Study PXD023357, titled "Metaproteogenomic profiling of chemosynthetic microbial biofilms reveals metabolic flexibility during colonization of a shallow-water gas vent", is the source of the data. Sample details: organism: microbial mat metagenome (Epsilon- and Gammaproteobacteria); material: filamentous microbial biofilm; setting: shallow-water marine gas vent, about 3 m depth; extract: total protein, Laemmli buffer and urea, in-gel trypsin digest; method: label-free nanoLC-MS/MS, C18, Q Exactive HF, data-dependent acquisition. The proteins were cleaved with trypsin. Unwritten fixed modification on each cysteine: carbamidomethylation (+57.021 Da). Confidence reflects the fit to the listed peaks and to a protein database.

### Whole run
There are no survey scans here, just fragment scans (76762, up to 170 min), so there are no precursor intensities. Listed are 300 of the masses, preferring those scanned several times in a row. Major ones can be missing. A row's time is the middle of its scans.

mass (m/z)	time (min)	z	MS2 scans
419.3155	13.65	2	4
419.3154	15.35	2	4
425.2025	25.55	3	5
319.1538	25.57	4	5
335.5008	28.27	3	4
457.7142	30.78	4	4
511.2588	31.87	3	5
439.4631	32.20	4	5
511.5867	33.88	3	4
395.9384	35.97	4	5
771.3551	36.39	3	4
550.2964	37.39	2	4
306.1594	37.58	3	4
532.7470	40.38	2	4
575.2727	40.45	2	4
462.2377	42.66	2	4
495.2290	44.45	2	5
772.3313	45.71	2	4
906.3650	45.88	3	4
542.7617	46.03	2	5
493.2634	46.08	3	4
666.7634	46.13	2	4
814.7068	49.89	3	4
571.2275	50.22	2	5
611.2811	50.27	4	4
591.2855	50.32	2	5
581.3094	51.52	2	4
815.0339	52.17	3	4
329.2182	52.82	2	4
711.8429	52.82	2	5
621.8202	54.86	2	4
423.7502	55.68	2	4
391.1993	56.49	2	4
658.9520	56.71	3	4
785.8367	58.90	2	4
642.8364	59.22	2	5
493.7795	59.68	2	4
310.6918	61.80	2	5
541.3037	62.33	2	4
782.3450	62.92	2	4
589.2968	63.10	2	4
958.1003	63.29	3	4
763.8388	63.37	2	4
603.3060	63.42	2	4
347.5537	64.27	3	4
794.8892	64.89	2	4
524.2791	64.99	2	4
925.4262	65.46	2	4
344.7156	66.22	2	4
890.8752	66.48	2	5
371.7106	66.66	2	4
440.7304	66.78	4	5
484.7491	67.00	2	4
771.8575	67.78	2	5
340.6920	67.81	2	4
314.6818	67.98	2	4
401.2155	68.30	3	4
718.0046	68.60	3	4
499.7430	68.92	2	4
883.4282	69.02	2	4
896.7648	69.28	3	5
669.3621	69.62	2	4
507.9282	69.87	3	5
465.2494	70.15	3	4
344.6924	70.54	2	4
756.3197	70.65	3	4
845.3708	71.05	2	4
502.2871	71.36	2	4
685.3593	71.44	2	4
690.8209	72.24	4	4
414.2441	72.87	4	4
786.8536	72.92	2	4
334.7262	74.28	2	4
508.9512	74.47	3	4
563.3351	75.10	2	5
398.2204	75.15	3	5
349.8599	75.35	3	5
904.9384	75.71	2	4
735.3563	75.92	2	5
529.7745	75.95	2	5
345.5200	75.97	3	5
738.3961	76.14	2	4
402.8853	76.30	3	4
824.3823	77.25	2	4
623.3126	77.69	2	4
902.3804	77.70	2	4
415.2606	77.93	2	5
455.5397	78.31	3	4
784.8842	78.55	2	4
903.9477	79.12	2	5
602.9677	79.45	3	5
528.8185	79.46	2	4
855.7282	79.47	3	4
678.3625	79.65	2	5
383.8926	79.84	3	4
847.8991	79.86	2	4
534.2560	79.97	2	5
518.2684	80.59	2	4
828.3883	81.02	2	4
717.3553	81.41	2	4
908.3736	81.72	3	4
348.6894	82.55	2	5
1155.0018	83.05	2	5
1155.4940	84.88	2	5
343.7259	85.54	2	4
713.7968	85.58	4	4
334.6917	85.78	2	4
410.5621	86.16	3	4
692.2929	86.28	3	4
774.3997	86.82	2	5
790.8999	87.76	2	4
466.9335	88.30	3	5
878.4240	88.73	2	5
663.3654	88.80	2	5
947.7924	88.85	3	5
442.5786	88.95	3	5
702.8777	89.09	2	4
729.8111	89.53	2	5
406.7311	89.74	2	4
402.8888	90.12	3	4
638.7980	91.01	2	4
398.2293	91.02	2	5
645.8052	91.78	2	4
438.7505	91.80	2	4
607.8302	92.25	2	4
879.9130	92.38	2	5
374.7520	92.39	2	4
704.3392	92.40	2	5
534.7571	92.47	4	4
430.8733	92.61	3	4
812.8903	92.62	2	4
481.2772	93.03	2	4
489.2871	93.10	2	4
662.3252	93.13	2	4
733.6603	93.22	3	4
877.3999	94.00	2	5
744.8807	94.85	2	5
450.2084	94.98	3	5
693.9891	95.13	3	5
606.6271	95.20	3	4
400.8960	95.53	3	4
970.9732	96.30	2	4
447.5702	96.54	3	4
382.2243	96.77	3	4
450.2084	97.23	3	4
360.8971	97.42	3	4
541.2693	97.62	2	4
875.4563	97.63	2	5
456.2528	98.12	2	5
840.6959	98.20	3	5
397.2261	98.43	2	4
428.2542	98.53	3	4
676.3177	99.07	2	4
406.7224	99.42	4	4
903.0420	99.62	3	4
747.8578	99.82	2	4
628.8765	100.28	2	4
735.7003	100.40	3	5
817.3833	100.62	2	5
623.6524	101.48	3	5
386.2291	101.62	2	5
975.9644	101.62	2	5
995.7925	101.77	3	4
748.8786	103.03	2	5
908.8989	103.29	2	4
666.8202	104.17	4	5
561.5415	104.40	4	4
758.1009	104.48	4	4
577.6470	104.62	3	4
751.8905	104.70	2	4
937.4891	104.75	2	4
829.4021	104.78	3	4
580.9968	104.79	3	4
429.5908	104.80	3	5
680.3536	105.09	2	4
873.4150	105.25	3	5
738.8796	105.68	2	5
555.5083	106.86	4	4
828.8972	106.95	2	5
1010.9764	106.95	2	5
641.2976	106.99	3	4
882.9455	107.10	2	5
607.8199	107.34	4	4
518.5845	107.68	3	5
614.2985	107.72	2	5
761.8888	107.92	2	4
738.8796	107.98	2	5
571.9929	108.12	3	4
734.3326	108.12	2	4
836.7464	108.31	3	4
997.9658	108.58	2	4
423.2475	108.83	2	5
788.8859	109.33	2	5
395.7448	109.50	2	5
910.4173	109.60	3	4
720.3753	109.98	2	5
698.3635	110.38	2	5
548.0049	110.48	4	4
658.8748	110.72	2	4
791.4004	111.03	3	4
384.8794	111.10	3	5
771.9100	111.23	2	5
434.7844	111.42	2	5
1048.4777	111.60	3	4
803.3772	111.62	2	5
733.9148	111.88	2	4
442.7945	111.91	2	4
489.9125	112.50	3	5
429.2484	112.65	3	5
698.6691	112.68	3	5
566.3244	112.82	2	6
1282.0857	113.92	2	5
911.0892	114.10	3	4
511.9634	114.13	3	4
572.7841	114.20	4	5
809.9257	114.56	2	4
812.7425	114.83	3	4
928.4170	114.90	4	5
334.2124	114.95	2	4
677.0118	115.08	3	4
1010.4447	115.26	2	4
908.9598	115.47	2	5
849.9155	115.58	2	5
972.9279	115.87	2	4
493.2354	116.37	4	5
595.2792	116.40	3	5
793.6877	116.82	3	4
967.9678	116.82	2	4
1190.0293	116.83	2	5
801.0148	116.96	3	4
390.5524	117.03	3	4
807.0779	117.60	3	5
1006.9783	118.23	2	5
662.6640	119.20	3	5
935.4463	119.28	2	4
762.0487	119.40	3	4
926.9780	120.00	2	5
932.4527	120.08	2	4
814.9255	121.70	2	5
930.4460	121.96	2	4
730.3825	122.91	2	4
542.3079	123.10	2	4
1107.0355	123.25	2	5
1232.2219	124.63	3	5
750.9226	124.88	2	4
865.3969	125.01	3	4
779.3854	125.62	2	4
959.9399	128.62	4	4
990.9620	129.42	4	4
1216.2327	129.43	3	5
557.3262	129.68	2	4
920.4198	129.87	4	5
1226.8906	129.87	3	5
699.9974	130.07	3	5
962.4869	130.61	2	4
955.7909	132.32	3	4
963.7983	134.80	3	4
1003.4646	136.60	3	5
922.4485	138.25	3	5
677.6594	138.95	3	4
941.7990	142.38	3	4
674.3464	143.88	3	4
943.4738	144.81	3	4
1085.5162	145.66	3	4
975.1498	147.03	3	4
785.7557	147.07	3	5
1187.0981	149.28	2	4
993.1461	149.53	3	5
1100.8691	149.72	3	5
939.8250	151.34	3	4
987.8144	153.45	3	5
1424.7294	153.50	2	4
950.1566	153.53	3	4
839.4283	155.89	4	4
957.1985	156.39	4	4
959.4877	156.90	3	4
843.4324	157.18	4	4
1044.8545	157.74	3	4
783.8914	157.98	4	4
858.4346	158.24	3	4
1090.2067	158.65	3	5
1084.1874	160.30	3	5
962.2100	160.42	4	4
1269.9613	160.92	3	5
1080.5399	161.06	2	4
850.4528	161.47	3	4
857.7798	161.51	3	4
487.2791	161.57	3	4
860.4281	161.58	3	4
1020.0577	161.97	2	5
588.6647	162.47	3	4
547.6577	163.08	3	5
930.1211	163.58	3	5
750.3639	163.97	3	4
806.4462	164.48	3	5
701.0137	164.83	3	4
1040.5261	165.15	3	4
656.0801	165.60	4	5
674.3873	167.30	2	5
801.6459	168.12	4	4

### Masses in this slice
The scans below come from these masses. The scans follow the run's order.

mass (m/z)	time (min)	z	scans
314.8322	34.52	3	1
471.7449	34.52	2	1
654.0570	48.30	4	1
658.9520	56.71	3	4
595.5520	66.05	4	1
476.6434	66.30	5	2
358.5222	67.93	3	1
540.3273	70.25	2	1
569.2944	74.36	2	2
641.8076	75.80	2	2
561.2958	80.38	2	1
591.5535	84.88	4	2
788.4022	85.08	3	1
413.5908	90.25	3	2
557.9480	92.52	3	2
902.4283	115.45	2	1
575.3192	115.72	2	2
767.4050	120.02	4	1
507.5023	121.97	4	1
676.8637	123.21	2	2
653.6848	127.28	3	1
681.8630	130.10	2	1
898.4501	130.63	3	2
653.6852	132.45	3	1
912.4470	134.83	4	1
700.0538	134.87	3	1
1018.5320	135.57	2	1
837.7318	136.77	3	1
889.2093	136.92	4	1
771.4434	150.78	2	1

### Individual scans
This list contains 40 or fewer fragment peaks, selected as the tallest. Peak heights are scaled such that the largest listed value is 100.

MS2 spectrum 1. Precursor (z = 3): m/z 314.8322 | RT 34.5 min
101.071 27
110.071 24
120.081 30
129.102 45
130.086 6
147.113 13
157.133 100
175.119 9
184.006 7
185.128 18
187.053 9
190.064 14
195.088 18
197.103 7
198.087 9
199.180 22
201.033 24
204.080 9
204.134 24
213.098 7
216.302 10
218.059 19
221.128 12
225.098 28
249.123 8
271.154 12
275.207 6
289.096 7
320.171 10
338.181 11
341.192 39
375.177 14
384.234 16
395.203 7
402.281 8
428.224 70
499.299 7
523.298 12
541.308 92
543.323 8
Peaks accounted for:
ion	m/z
Imm-H	110.071
y_1-H2O	129.102
y_1-NH3	130.086
y_1	147.113
AI-CO internal	157.133
AI internal	185.128
a_2	190.064
HG internal	195.088
SH-CO internal	197.103
y_2	204.134
b_2	218.059
SH internal	225.098
y_5++	271.154
b_3	289.096
ISH-H2O internal	320.171
ISH internal	338.181
y_3	341.192
ISHG internal	395.203
y_4	428.224
y_5-H2O	523.298
y_5	541.308
Likeliest peptide: GCAIISHGK [99%]

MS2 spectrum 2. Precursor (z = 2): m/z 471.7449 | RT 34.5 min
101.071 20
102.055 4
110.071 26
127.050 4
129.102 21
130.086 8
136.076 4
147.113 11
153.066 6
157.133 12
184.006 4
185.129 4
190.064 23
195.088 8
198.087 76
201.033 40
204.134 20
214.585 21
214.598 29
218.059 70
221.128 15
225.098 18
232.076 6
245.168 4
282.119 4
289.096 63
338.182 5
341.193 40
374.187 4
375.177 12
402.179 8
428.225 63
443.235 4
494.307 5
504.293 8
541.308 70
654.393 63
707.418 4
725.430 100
Same neutral mass as scan 1, in a different charge state and at about the same time. Recurring here: that scan's b_2, b_3, y_1, y_2, y_3, y_4 and y_5.
Peaks accounted for:
ion	m/z
Imm-H	110.071
y_1-H2O	129.102
y_1-NH3	130.086
y_1	147.113
AI-CO internal	157.133
AI internal	185.129
a_2	190.064
HG internal	195.088
y_2	204.134
b_2	218.059
SH internal	225.098
CA internal	232.076
SHG internal	282.119
b_3	289.096
ISH internal	338.182
y_3	341.193
a_4	374.187
b_4	402.179
y_4	428.225
y_8++	443.235
y_5	541.308
y_6	654.393
y_7-H2O	707.418
y_7	725.430
Likeliest peptide: GCAIISHGK [99%]

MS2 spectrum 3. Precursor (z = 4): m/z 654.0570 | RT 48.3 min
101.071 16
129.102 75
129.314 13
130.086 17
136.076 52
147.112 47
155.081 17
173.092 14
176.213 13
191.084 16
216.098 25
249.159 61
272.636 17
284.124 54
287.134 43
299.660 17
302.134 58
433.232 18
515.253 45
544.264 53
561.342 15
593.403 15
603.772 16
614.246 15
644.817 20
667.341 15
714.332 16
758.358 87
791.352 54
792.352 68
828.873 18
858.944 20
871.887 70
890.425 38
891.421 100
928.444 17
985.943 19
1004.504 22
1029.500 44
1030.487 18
Peaks accounted for: none made
Likeliest peptide: no peptide assigned

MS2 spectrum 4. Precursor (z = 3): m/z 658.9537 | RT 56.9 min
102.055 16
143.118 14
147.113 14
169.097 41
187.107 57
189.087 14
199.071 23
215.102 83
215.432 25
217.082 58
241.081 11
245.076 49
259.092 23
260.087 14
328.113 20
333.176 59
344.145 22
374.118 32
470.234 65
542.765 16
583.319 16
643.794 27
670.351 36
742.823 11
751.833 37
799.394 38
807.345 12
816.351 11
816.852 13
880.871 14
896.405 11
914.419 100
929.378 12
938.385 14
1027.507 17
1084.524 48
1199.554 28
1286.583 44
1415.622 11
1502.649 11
Peaks accounted for: none made
Likeliest peptide: none found

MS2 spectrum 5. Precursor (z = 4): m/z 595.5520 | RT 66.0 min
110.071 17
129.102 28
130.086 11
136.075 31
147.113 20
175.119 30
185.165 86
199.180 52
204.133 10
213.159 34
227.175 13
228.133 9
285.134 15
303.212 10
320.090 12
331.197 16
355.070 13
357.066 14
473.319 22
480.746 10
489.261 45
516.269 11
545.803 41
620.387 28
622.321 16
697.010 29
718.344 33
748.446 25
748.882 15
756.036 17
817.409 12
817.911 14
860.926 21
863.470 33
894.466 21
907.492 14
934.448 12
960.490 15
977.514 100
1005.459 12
Peaks accounted for:
ion	m/z
Imm-H	110.071
y_1-H2O	129.102
y_1-NH3	130.086
y_1	147.113
a_2	199.180
y_2	204.133
b_2	227.175
GM[+15.9949]D internal	320.090
y_10++	516.269
y_6	622.321
b_20+++	697.010
y_21+++	718.344
y_15++	748.882
y_22+++	756.036
y_16++	817.409
y_16++ iso1	817.911
y_17++	860.926
y_9	894.466
Likeliest peptide: ILGM[+15.9949]DLSHGGHLTHGSKPSFSGK [99%]

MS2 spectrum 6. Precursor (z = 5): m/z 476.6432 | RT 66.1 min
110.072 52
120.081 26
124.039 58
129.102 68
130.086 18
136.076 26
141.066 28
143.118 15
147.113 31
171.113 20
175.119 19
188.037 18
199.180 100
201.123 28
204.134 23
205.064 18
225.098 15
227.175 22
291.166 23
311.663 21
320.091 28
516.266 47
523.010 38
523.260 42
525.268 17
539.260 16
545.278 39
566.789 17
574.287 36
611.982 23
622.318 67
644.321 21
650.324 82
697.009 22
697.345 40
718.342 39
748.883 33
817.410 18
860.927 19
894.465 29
Same neutral mass as scan 5, in a different charge state and at about the same time. Shared peaks include scan 5's y_2, y_6, y_9, y_10++, y_15++, y_16++, y_17++ and y_21+++.
Peaks accounted for:
ion	m/z
Imm-H	110.072
Imm-F	120.081
y_1-H2O	129.102
y_1-NH3	130.086
LG-CO internal	143.118
y_1	147.113
LG internal	171.113
a_2	199.180
LS internal	201.123
y_2	204.134
GM[+15.9949] internal	205.064
SH internal	225.098
b_2	227.175
y_3	291.166
y_6++	311.663
GM[+15.9949]D internal	320.091
y_10++	516.266
y_5	525.268
y_16+++	545.278
y_11++	566.789
y_17+++	574.287
y_18+++	611.982
y_6	622.318
y_19+++	650.324
b_20+++	697.009
b_20+++ iso1	697.345
y_21+++	718.342
y_15++	748.883
y_16++	817.410
y_17++	860.927
y_9	894.465
Likeliest peptide: ILGM[+15.9949]DLSHGGHLTHGSKPSFSGK [99%]

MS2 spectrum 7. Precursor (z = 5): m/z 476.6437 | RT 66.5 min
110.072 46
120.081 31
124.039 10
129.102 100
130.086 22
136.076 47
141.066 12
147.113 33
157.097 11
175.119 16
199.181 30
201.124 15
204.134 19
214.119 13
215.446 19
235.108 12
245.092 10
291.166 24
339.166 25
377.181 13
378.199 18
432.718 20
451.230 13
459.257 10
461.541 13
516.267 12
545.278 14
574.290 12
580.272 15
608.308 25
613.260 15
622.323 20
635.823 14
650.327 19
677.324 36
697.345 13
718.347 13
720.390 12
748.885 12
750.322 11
Same precursor as scan 6 and at about the same time. Recurring here: scan 6's y_3, y_6, y_10++, y_15++, y_16+++, y_17+++, y_19+++ and y_21+++.
Peaks accounted for:
ion	m/z
Imm-H	110.072
Imm-F	120.081
y_1-H2O	129.102
y_1-NH3	130.086
y_1	147.113
a_2	199.181
y_2	204.134
y_3	291.166
y_11+++	378.199
y_10++	516.267
y_16+++	545.278
y_17+++	574.290
y_6	622.323
y_19+++	650.327
y_21+++	718.347
y_15++	748.885
Likeliest peptide: ILGM[+15.9949]DLSHGGHLTHGSKPSFSGK [99%]

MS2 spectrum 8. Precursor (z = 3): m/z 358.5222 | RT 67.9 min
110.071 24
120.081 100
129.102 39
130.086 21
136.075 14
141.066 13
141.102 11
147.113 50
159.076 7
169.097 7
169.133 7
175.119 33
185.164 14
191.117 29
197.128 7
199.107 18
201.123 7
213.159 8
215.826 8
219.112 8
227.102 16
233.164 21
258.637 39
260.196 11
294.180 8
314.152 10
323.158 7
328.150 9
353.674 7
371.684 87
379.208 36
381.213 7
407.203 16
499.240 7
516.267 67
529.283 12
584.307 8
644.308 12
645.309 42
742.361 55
Peaks accounted for:
ion	m/z
Imm-H	110.071
Imm-F	120.081
AP-CO internal	141.102
AP internal	169.097
y_1	175.119
FA-CO internal	191.117
PE-CO internal	199.107
FA internal	219.112
PE internal	227.102
a_2	233.164
y_4++	258.637
y_5-H2O++	314.152
y_5++	323.158
y_6++	371.684
y_3	379.208
y_7++	407.203
y_4-NH3	499.240
y_4	516.267
y_5	645.309
y_6	742.361
Likeliest peptide: IFAPEHGFR [99%]

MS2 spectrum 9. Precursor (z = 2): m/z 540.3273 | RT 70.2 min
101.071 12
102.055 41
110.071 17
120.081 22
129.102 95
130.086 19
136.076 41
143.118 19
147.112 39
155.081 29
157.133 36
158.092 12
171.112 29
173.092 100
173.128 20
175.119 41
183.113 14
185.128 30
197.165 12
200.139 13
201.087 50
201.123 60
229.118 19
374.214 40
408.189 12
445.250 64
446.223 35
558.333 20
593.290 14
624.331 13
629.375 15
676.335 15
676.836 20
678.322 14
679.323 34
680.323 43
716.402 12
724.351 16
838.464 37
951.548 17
Peaks accounted for: none made
Likeliest peptide: no confident match

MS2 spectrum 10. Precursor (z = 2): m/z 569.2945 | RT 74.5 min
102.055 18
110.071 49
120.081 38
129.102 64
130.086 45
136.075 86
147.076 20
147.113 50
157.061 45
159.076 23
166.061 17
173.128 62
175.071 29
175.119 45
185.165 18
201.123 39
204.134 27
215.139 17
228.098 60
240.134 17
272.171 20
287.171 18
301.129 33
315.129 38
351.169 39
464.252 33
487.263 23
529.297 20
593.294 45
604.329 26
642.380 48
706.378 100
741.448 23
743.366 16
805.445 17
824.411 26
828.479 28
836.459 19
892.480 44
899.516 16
Peaks accounted for:
ion	m/z
Imm-E	102.055
y_1-H2O	129.102
y_1-NH3	130.086
a_2	147.076
y_1	147.113
b_2-H2O	157.061
SA internal	159.076
b_2	175.071
y_2	204.134
b_3-H2O	228.098
y_3-CH4SO	287.171
b_4-H2O	315.129
y_3	351.169
y_4	464.252
y_5-CH4SO	529.297
y_5	593.294
y_6-CH4SO	642.380
y_6	706.378
y_7-CH4SO	741.448
y_7	805.445
y_8-CH4SO	828.479
y_8	892.480
y_9-CH4SO	899.516
Likeliest peptide: SSASVLELM[+15.9949]GK [99%]

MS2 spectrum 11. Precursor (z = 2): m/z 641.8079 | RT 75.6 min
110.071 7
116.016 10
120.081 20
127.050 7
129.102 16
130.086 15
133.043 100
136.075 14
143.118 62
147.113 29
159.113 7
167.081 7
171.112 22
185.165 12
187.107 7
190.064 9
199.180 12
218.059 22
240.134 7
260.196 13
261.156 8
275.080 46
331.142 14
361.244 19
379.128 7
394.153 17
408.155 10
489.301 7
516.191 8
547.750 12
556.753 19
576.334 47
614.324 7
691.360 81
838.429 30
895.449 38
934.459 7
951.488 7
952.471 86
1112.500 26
Peaks accounted for:
ion	m/z
Imm-F	120.081
y_1-H2O	129.102
y_1-NH3	130.086
Imm-C(cam)	133.043
a_2	143.118
y_1	147.113
b_2	171.112
CG-CO internal	190.064
CG internal	218.059
y_2	260.196
CGG internal	275.080
b_3	331.142
y_3	361.244
y_4	489.301
y_10-H2O++	547.750
y_10++	556.753
y_5	576.334
y_6	691.360
y_7	838.429
y_8	895.449
y_9-H2O	934.459
y_9	952.471
y_10	1112.500
Likeliest peptide: GLCGGFN[+0.9840]SQTIK [99%]

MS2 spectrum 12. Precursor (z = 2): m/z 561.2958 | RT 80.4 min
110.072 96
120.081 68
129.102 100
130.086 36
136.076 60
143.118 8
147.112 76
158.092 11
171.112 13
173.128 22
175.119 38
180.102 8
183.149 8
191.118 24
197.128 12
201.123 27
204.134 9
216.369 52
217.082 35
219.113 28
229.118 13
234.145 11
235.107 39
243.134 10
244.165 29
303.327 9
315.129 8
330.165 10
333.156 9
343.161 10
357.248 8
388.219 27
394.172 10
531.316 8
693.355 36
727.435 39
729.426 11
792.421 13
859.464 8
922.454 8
Peaks accounted for: none made
Likeliest peptide: not identified

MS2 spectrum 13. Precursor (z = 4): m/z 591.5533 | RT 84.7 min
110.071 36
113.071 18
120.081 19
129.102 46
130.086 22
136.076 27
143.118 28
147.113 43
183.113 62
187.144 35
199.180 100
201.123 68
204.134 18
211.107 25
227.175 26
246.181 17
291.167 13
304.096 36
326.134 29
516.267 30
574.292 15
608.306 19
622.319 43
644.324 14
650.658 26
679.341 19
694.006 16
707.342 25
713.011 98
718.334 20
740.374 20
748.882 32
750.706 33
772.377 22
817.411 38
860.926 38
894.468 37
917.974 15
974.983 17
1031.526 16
Relative to scan 5, this peptide measures about 15.99 Da lighter. Shared peaks include scan 5's y_1, y_2, y_6, y_9, y_10++, y_15++, y_16++ and y_17++. Shifted by that mass, divided by the ion's charge: scan 5's y_21+++ to 713.011, y_22+++ to 750.706.
Peaks accounted for:
ion	m/z
Imm-H	110.071
Imm-F	120.081
y_1-H2O	129.102
y_1-NH3	130.086
y_1	147.113
LS-H2O internal	183.113
a_2	199.180
LS internal	201.123
y_2	204.134
y_4-NH3++	211.107
b_2	227.175
y_3	291.167
GMD internal	304.096
y_10++	516.267
y_17+++	574.292
y_6	622.319
y_20+++	694.006
y_21+++	713.011
y_15-NH3++	740.374
y_15++	748.882
y_22+++	750.706
y_16++	817.411
y_17++	860.926
y_9	894.468
y_19++	974.983
y_10	1031.526
Likeliest peptide: ILGMDLSHGGHLTHGSKPSFSGK [99%]

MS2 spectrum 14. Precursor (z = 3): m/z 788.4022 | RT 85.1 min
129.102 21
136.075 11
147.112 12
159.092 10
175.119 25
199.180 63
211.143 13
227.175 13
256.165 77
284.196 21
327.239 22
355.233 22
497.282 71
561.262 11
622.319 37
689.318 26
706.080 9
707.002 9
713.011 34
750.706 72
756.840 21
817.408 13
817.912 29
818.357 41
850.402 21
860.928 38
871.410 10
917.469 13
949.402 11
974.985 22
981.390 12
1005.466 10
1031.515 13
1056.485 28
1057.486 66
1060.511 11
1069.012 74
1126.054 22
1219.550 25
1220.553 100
The same neutral mass as scan 13, at another charge and at about the same time. Recurring here: that scan's b_2, y_1, y_6, y_16++, y_17++, y_19++, y_21+++ and y_22+++.
Peaks accounted for:
ion	m/z
y_1-H2O	129.102
y_1	147.112
a_2	199.180
b_2	227.175
b_3	284.196
y_6	622.319
y_21+++	713.011
y_22+++	750.706
y_16++	817.408
y_17++	860.928
y_18++	917.469
y_19++	974.985
y_21++	1069.012
Likeliest peptide: ILGMDLSHGGHLTHGSKPSFSGK [90%]
Apparently also in the isolation window: AALVYGQMNEPPGAR, 2+, precursor 787.39. Ions: y_1 175.119, b_3 256.165, b_4 355.233, y_5 497.282, y_8 871.410, y_10 1056.485, y_11 1219.550

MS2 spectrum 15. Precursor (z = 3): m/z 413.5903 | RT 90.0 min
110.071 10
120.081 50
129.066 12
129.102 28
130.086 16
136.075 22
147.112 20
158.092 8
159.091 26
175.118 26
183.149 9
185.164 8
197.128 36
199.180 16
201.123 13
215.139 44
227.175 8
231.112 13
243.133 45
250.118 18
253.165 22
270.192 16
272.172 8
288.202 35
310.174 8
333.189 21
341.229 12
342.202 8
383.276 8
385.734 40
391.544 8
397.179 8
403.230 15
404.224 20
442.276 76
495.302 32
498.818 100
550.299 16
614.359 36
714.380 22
Peaks accounted for:
ion	m/z
AG internal	129.066
y_1-NH3	158.092
y_1	175.118
IL-CO internal	199.180
a_2	215.139
IL internal	227.175
b_2	243.133
LR internal	270.192
y_3	333.189
LLR internal	383.276
y_7++	385.734
y_4	404.224
y_8++	442.276
y_9++	498.818
y_6	614.359
Likeliest peptide: EILLRPIAGTR [50%]; ELLLRPIAGTR [50%]
These differ only by I and L, which have the same mass.

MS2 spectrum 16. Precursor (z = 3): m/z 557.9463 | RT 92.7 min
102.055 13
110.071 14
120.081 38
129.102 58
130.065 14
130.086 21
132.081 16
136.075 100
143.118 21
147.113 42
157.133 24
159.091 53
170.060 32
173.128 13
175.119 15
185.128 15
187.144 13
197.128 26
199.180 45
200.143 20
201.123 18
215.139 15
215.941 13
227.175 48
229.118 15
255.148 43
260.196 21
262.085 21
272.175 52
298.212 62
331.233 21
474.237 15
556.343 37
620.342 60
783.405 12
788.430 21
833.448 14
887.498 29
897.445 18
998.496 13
Peaks accounted for:
ion	m/z
y_1-H2O	129.102
y_1-NH3	130.086
Imm-Y	136.075
y_1	147.113
Imm-W	159.091
GGM[+15.9949] internal	262.085
a_2	272.175
PTM[+15.9949]K internal	474.237
y_5-CH4SO	556.343
y_5	620.342
y_6	783.405
y_7-CH4SO	833.448
y_7	897.445
y_8	998.496
Likeliest peptide: WLGGM[+15.9949]LTNYPTM[+15.9949]KK [90%]

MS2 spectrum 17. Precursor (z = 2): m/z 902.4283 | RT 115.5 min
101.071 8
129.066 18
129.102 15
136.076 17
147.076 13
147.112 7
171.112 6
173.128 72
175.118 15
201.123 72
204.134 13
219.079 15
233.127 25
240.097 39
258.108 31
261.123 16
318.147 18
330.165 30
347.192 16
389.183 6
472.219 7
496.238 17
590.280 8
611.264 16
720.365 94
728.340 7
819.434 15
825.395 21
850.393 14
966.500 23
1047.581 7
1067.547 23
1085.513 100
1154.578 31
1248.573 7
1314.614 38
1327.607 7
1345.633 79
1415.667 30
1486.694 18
Peaks accounted for:
ion	m/z
Imm-Q	101.071
y_1-H2O	129.102
Imm-Y	136.076
y_1	147.112
a_2	173.128
b_2	201.123
y_2	204.134
PY-CO internal	233.127
EQ-H2O internal	240.097
EQ internal	258.108
PY internal	261.123
b_3	330.165
QPY internal	389.183
y_4	496.238
PYTLD internal	590.280
y_5	611.264
y_12-H2O++	728.340
y_7	825.395
y_9	1085.513
y_10	1248.573
y_11-H2O	1327.607
y_11	1345.633
Likeliest peptide: SLEQPYPYTLDYEGK selected as M+1 [99%]

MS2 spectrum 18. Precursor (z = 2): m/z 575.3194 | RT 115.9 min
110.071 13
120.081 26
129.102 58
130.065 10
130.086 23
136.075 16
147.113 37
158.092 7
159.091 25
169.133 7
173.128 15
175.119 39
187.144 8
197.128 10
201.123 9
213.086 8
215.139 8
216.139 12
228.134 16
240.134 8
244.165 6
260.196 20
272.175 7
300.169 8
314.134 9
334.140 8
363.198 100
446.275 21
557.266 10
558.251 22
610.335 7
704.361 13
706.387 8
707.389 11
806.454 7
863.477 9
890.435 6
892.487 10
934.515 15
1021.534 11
Peaks accounted for:
ion	m/z
Imm-F	120.081
y_1-H2O	129.102
y_1-NH3	130.086
y_1	147.113
Imm-W	159.091
b_2-H2O	240.134
y_2	260.196
EGF internal	334.140
y_3	446.275
b_6	704.361
b_7	890.435
y_7	892.487
y_8	1021.534
Likeliest peptide: KEEGFLWLK [99%]

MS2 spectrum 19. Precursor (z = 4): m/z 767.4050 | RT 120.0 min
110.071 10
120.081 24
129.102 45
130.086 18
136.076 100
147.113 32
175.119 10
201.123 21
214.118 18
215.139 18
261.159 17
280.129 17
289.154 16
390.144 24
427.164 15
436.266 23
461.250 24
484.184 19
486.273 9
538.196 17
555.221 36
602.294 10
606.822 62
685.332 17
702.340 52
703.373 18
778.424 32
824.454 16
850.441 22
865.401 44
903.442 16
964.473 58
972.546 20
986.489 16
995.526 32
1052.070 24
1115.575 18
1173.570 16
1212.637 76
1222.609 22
Peaks accounted for:
ion	m/z
Imm-H	110.071
y_1-H2O	129.102
y_1-NH3	130.086
Imm-Y	136.076
y_1	147.113
y_2-NH3	201.123
NV internal	214.118
GHKI internal	436.266
y_4	461.250
y_12++	606.822
b_7	702.340
y_16++	824.454
b_8	865.401
b_9	964.473
y_20++	995.526
y_21++	1052.070
y_11	1115.575
y_12	1212.637
Likeliest peptide: SASDKNVYVIGDAVGHKIPPSGQTAIWGAK [90%]

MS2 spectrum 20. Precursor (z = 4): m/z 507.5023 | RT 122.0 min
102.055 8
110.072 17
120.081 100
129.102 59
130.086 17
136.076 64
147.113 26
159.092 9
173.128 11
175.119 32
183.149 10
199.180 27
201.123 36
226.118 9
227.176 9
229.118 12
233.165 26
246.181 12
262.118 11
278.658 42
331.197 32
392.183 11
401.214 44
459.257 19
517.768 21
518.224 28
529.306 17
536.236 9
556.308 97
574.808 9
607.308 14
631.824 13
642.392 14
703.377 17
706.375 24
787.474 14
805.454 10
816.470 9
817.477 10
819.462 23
Peaks accounted for:
ion	m/z
Imm-E	102.055
Imm-Y	136.076
y_1	175.119
b_2-H2O	226.118
YDL internal	392.183
y_3	401.214
y_8++	517.768
y_4	529.306
y_5	642.392
y_6	805.454
Likeliest peptide: DKYDLDELNDYLKPER selected as M+1 [90%]

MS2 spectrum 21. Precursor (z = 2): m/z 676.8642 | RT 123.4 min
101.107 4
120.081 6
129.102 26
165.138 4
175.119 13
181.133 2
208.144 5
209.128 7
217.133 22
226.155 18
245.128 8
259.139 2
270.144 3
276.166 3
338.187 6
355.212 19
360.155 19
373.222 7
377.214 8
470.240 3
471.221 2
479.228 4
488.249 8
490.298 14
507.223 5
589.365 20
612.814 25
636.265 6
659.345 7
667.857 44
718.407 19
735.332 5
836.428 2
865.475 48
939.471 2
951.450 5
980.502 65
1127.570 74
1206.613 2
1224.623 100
Peaks accounted for:
ion	m/z
a_1	101.107
Imm-F	120.081
y_1	175.119
b_2-H2O	208.144
b_2-NH3	209.128
PF-CO internal	217.133
b_2	226.155
PF internal	245.128
y_2-NH3	259.139
y_2	276.166
b_3-H2O	355.212
PFD internal	360.155
b_3	373.222
y_3	377.214
b_4-H2O	470.240
b_4-NH3	471.221
b_4	488.249
y_4	490.298
PFDF internal	507.223
y_5	589.365
y_10++	612.814
PFDFE internal	636.265
parent-H2O++	667.857
y_6	718.407
PFDFEV internal	735.332
y_7	865.475
y_8	980.502
y_9	1127.570
y_10-H2O	1206.613
y_10	1224.623
Likeliest peptide: KPFDFEVLTTR [99%]

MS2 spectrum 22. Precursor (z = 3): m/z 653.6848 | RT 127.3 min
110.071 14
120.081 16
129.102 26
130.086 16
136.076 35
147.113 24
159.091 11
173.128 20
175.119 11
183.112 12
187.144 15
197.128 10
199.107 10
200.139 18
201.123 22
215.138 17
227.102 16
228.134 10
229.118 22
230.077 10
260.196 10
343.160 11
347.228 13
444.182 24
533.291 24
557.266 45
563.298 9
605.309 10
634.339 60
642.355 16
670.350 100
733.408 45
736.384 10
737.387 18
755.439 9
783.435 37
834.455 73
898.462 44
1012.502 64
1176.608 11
Peaks accounted for:
ion	m/z
y_1-H2O	129.102
y_1-NH3	130.086
y_1	147.113
LT-CO internal	187.144
LT-H2O internal	197.128
NL-CO internal	200.139
DI-CO internal	201.123
LT internal	215.138
NL internal	228.134
DI internal	229.118
DN internal	230.077
IDN internal	343.160
b_4	444.182
b_5	557.266
b_10++	563.298
b_11-NH3++	605.309
a_6	642.355
b_6	670.350
y_7	733.408
a_7	755.439
b_7	783.435
y_8	834.455
b_8	898.462
b_9	1012.502
y_11	1176.608
Likeliest peptide: RGDDILIDNLTITGESVK [99%]

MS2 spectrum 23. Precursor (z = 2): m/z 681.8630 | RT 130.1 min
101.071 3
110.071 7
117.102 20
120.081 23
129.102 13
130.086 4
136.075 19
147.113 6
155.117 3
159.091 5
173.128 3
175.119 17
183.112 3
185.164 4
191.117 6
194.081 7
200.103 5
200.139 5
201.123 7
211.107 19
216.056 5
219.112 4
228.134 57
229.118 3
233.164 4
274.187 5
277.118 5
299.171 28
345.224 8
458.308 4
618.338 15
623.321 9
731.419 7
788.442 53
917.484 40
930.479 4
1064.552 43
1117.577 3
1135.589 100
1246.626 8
Peaks accounted for:
ion	m/z
Imm-Q	101.071
Imm-F	120.081
y_1	175.119
AF-CO internal	191.117
QA internal	200.103
a_2	200.139
b_2-NH3	211.107
AF internal	219.112
b_2	228.134
FE internal	277.118
b_3	299.171
y_11-H2O++	623.321
y_6	731.419
y_7	788.442
y_8	917.484
y_9	1064.552
y_10-H2O	1117.577
y_10	1135.589
y_11-NH3	1246.626
Likeliest peptide: VQAFEGVCIALR [95%]

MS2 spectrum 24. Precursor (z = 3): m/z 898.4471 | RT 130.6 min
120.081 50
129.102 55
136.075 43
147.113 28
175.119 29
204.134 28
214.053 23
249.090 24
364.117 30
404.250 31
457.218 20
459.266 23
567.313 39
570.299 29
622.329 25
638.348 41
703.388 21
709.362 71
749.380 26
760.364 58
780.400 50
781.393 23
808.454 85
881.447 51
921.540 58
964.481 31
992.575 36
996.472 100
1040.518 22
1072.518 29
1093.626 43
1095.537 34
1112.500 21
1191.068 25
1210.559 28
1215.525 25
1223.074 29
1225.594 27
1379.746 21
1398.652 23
Peaks accounted for:
ion	m/z
Imm-F	120.081
Imm-Y	136.075
y_1	175.119
y_4	459.266
y_5	622.329
y_6	709.362
b_7	749.380
y_7	780.400
y_8	881.447
y_9	996.472
y_10	1095.537
y_11	1210.559
y_13	1398.652
Likeliest peptide: FKEVASSPLSTFSTDVDTASYANVR selected as M+1 [90%]

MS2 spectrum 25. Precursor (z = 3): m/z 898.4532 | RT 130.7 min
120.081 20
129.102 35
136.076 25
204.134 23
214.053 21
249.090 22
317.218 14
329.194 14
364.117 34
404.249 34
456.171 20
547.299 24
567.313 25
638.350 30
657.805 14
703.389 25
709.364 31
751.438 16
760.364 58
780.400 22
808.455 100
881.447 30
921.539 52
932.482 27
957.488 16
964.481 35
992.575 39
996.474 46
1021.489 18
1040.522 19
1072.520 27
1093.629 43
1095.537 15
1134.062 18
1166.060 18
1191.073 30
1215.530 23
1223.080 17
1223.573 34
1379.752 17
Peaks accounted for:
ion	m/z
Imm-F	120.081
Imm-Y	136.076
y_6	709.364
y_7	780.400
y_8	881.447
y_9	996.474
y_10	1095.537
Likeliest peptide: FKEVASSPLSTFSTDVDTASYANVR selected as M+1 [60%]

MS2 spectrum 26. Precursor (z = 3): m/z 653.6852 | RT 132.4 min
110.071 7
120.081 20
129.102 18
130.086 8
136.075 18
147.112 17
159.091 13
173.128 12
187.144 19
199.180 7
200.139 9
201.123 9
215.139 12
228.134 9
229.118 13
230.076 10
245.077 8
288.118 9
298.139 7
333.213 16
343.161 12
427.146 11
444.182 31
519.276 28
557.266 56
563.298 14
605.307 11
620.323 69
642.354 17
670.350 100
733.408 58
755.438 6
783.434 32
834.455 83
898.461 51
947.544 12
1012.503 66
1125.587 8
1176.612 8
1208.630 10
The same precursor as scan 22, but 5 min later. The peaks in common include scan 22's b_7, b_8, b_9, b_10++, y_1, y_7, y_8 and y_11.
Peaks accounted for:
ion	m/z
y_1-H2O	129.102
y_1-NH3	130.086
y_1	147.112
LT-CO internal	187.144
NL-CO internal	200.139
DI-CO internal	201.123
LT internal	215.139
NL internal	228.134
DI internal	229.118
DN internal	230.076
TGE internal	288.118
y_3	333.213
IDN internal	343.161
b_4	444.182
y_5	519.276
b_5	557.266
b_10++	563.298
b_11-NH3++	605.307
y_6	620.323
a_6	642.354
b_6	670.350
y_7	733.408
a_7	755.438
b_7	783.434
y_8	834.455
b_8	898.461
y_9	947.544
b_9	1012.503
b_10	1125.587
y_11	1176.612
b_11-H2O	1208.630
Likeliest peptide: RGDDILIDNLTITGESVK [99%]

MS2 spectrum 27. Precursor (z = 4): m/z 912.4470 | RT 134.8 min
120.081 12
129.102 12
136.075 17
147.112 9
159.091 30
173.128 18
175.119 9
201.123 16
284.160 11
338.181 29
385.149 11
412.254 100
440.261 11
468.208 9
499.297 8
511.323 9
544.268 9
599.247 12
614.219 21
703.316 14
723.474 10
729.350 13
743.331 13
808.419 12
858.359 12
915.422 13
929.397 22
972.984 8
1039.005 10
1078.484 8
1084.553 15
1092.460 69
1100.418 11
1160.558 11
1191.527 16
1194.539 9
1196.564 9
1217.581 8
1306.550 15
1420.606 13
Peaks accounted for:
ion	m/z
y_1	175.119
b_10++	544.268
y_11++	703.316
b_14++	729.350
y_16++	972.984
Likeliest peptide: ELAHGITHNNPDASLMVLLVDERPEEVTDM[+15.9949]QR selected as M+1 [55%]

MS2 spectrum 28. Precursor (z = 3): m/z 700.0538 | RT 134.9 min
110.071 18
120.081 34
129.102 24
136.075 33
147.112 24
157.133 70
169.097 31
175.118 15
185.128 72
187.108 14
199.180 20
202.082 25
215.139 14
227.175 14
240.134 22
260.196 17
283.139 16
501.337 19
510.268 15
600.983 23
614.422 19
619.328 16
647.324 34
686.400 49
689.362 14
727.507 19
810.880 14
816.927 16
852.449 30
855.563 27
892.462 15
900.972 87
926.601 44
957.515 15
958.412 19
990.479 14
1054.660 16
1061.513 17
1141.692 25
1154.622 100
Peaks accounted for:
ion	m/z
Imm-H	110.071
a_2	157.133
PA internal	169.097
y_1	175.118
b_2	185.128
II-CO internal	199.180
II internal	227.175
PAN internal	283.139
PANIN internal	510.268
y_16+++	600.983
PANINH internal	647.324
y_6	686.400
y_14++	816.927
y_15++	852.449
y_16-NH3++	892.462
y_16++	900.972
y_17++	957.515
y_10	1154.622
Likeliest peptide: AIIPANINHPELEPMIIGR [90%]

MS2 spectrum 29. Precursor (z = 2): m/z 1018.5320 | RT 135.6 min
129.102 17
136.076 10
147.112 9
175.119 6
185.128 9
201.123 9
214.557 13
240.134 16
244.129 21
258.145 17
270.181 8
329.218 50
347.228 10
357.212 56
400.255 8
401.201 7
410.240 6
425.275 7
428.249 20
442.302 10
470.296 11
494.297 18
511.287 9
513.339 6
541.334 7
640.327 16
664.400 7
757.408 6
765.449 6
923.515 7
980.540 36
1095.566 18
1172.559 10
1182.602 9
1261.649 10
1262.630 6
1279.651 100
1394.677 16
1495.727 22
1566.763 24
Peaks accounted for:
ion	m/z
y_1-H2O	129.102
y_1	147.112
IA internal	185.128
b_2	201.123
b_3-H2O	240.134
SGV internal	244.129
b_3	258.145
GVI internal	270.181
y_3-H2O	329.218
y_3	347.228
b_4	357.212
IATD internal	401.201
a_5	442.302
b_5	470.296
y_4	494.297
a_6	513.339
b_6	541.334
y_13++	640.327
y_6	664.400
b_8	757.408
y_7	765.449
y_9	923.515
y_10	980.540
y_11	1095.566
y_12	1182.602
y_13-H2O	1261.649
y_13-NH3	1262.630
y_13	1279.651
y_14	1394.677
y_15	1495.727
y_16	1566.763
Likeliest peptide: LSGVIATDPSN[+0.9840]GGTTGIFSLK [99%]

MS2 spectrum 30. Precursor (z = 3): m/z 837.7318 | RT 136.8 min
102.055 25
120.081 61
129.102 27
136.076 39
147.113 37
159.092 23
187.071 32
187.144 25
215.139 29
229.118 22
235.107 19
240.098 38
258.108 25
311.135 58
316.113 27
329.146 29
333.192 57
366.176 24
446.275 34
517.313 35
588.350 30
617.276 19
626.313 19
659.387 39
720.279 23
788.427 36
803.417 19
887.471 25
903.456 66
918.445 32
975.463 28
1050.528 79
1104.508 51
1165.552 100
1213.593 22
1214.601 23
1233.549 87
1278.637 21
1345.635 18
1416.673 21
Peaks accounted for:
ion	m/z
Imm-E	102.055
Imm-F	120.081
y_1-H2O	129.102
y_1	147.113
Imm-W	159.092
GE internal	187.071
ID internal	229.118
GEE internal	316.113
y_2	333.192
y_3	446.275
y_4	517.313
y_5	588.350
b_11++	617.276
y_6	659.387
y_7	788.427
b_7	803.417
y_8	903.456
b_8	918.445
b_9	975.463
y_9	1050.528
b_10	1104.508
y_10	1165.552
b_11	1233.549
y_11	1278.637
Likeliest peptide: IPHVNNQDGEEIDFDEAAALWK [99%]

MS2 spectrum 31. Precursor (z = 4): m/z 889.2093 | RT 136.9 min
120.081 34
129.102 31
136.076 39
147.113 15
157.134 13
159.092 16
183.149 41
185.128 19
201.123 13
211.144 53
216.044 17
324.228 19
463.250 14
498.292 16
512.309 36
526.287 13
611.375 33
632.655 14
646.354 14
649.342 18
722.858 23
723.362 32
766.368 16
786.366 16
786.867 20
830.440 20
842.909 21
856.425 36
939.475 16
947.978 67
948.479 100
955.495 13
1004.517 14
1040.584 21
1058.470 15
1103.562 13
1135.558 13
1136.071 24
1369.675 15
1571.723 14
Peaks accounted for:
ion	m/z
Imm-F	120.081
y_1-H2O	129.102
y_1	147.113
a_2	157.134
b_2	185.128
y_5	463.250
b_6	646.354
y_9	856.425
y_10	955.495
y_14	1369.675
Likeliest peptide: IAGFKEASPIQ[+0.9840]EM[+15.9949]AIPIIEKGEDLVGQAHTGTGK selected as M+1 [40%]; IAGFKEASPIQEM[+15.9949]AIPIIEKGEDLVGQAHTGTGK selected as M+2 [15%]
Deamidation and a 13C precursor both add about 1 Da.

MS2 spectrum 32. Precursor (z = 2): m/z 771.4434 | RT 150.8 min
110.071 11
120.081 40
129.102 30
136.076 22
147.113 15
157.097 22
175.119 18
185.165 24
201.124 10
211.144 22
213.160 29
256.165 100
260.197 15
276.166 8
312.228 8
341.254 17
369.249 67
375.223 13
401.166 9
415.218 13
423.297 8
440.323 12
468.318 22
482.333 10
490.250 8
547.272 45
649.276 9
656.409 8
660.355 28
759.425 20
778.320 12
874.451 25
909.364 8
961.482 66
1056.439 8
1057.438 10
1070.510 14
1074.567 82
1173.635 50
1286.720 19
Peaks accounted for:
ion	m/z
a_2	129.102
y_1	147.113
b_2	157.097
VL-CO internal	185.165
LS internal	201.124
VL internal	213.160
b_3	256.165
y_2	260.197
VVL internal	312.228
a_4	341.254
b_4	369.249
y_3	375.223
IGDD internal	401.166
VLSD internal	415.218
a_5	440.323
b_5	468.318
y_4	490.250
y_5	547.272
y_6	660.355
y_7	759.425
y_8	874.451
y_9	961.482
y_10	1074.567
y_11	1173.635
y_12	1286.720
Likeliest peptide: GVVLVLSDVIGDDLK [99%]

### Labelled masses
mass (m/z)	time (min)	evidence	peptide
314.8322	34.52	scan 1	GCAIISHGK
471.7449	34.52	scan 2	GCAIISHGK
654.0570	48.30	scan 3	unassigned
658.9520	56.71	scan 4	unassigned
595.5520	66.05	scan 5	ILGM[+15.9949]DLSHGGHLTHGSKPSFSGK
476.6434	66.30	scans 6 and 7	ILGM[+15.9949]DLSHGGHLTHGSKPSFSGK
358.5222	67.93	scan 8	IFAPEHGFR
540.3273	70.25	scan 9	unassigned
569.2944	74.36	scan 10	SSASVLELM[+15.9949]GK
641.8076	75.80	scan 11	GLCGGFN[+0.9840]SQTIK
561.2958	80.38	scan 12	unassigned
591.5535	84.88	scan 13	ILGMDLSHGGHLTHGSKPSFSGK
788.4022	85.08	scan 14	ILGMDLSHGGHLTHGSKPSFSGK
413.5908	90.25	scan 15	EILLRPIAGTR (I or L uncertain)
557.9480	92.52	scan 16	WLGGM[+15.9949]LTNYPTM[+15.9949]KK
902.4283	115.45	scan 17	SLEQPYPYTLDYEGK selected as M+1
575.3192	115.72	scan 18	KEEGFLWLK
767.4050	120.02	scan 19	SASDKNVYVIGDAVGHKIPPSGQTAIWGAK
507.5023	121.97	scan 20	DKYDLDELNDYLKPER selected as M+1
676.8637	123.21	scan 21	KPFDFEVLTTR
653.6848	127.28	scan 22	RGDDILIDNLTITGESVK
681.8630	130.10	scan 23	VQAFEGVCIALR
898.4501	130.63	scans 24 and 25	FKEVASSPLSTFSTDVDTASYANVR selected as M+1
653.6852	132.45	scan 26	RGDDILIDNLTITGESVK
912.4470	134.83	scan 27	ELAHGITHNNPDASLMVLLVDERPEEVTDM[+15.9949]QR selected as M+1 (uncertain)
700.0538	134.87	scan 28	AIIPANINHPELEPMIIGR
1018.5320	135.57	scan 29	LSGVIATDPSN[+0.9840]GGTTGIFSLK
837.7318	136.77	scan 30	IPHVNNQDGEEIDFDEAAALWK
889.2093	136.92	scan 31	IAGFKEASPIQ[+0.9840]EM[+15.9949]AIPIIEKGEDLVGQAHTGTGK selected as M+1 (only a guess)
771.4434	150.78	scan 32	GVVLVLSDVIGDDLK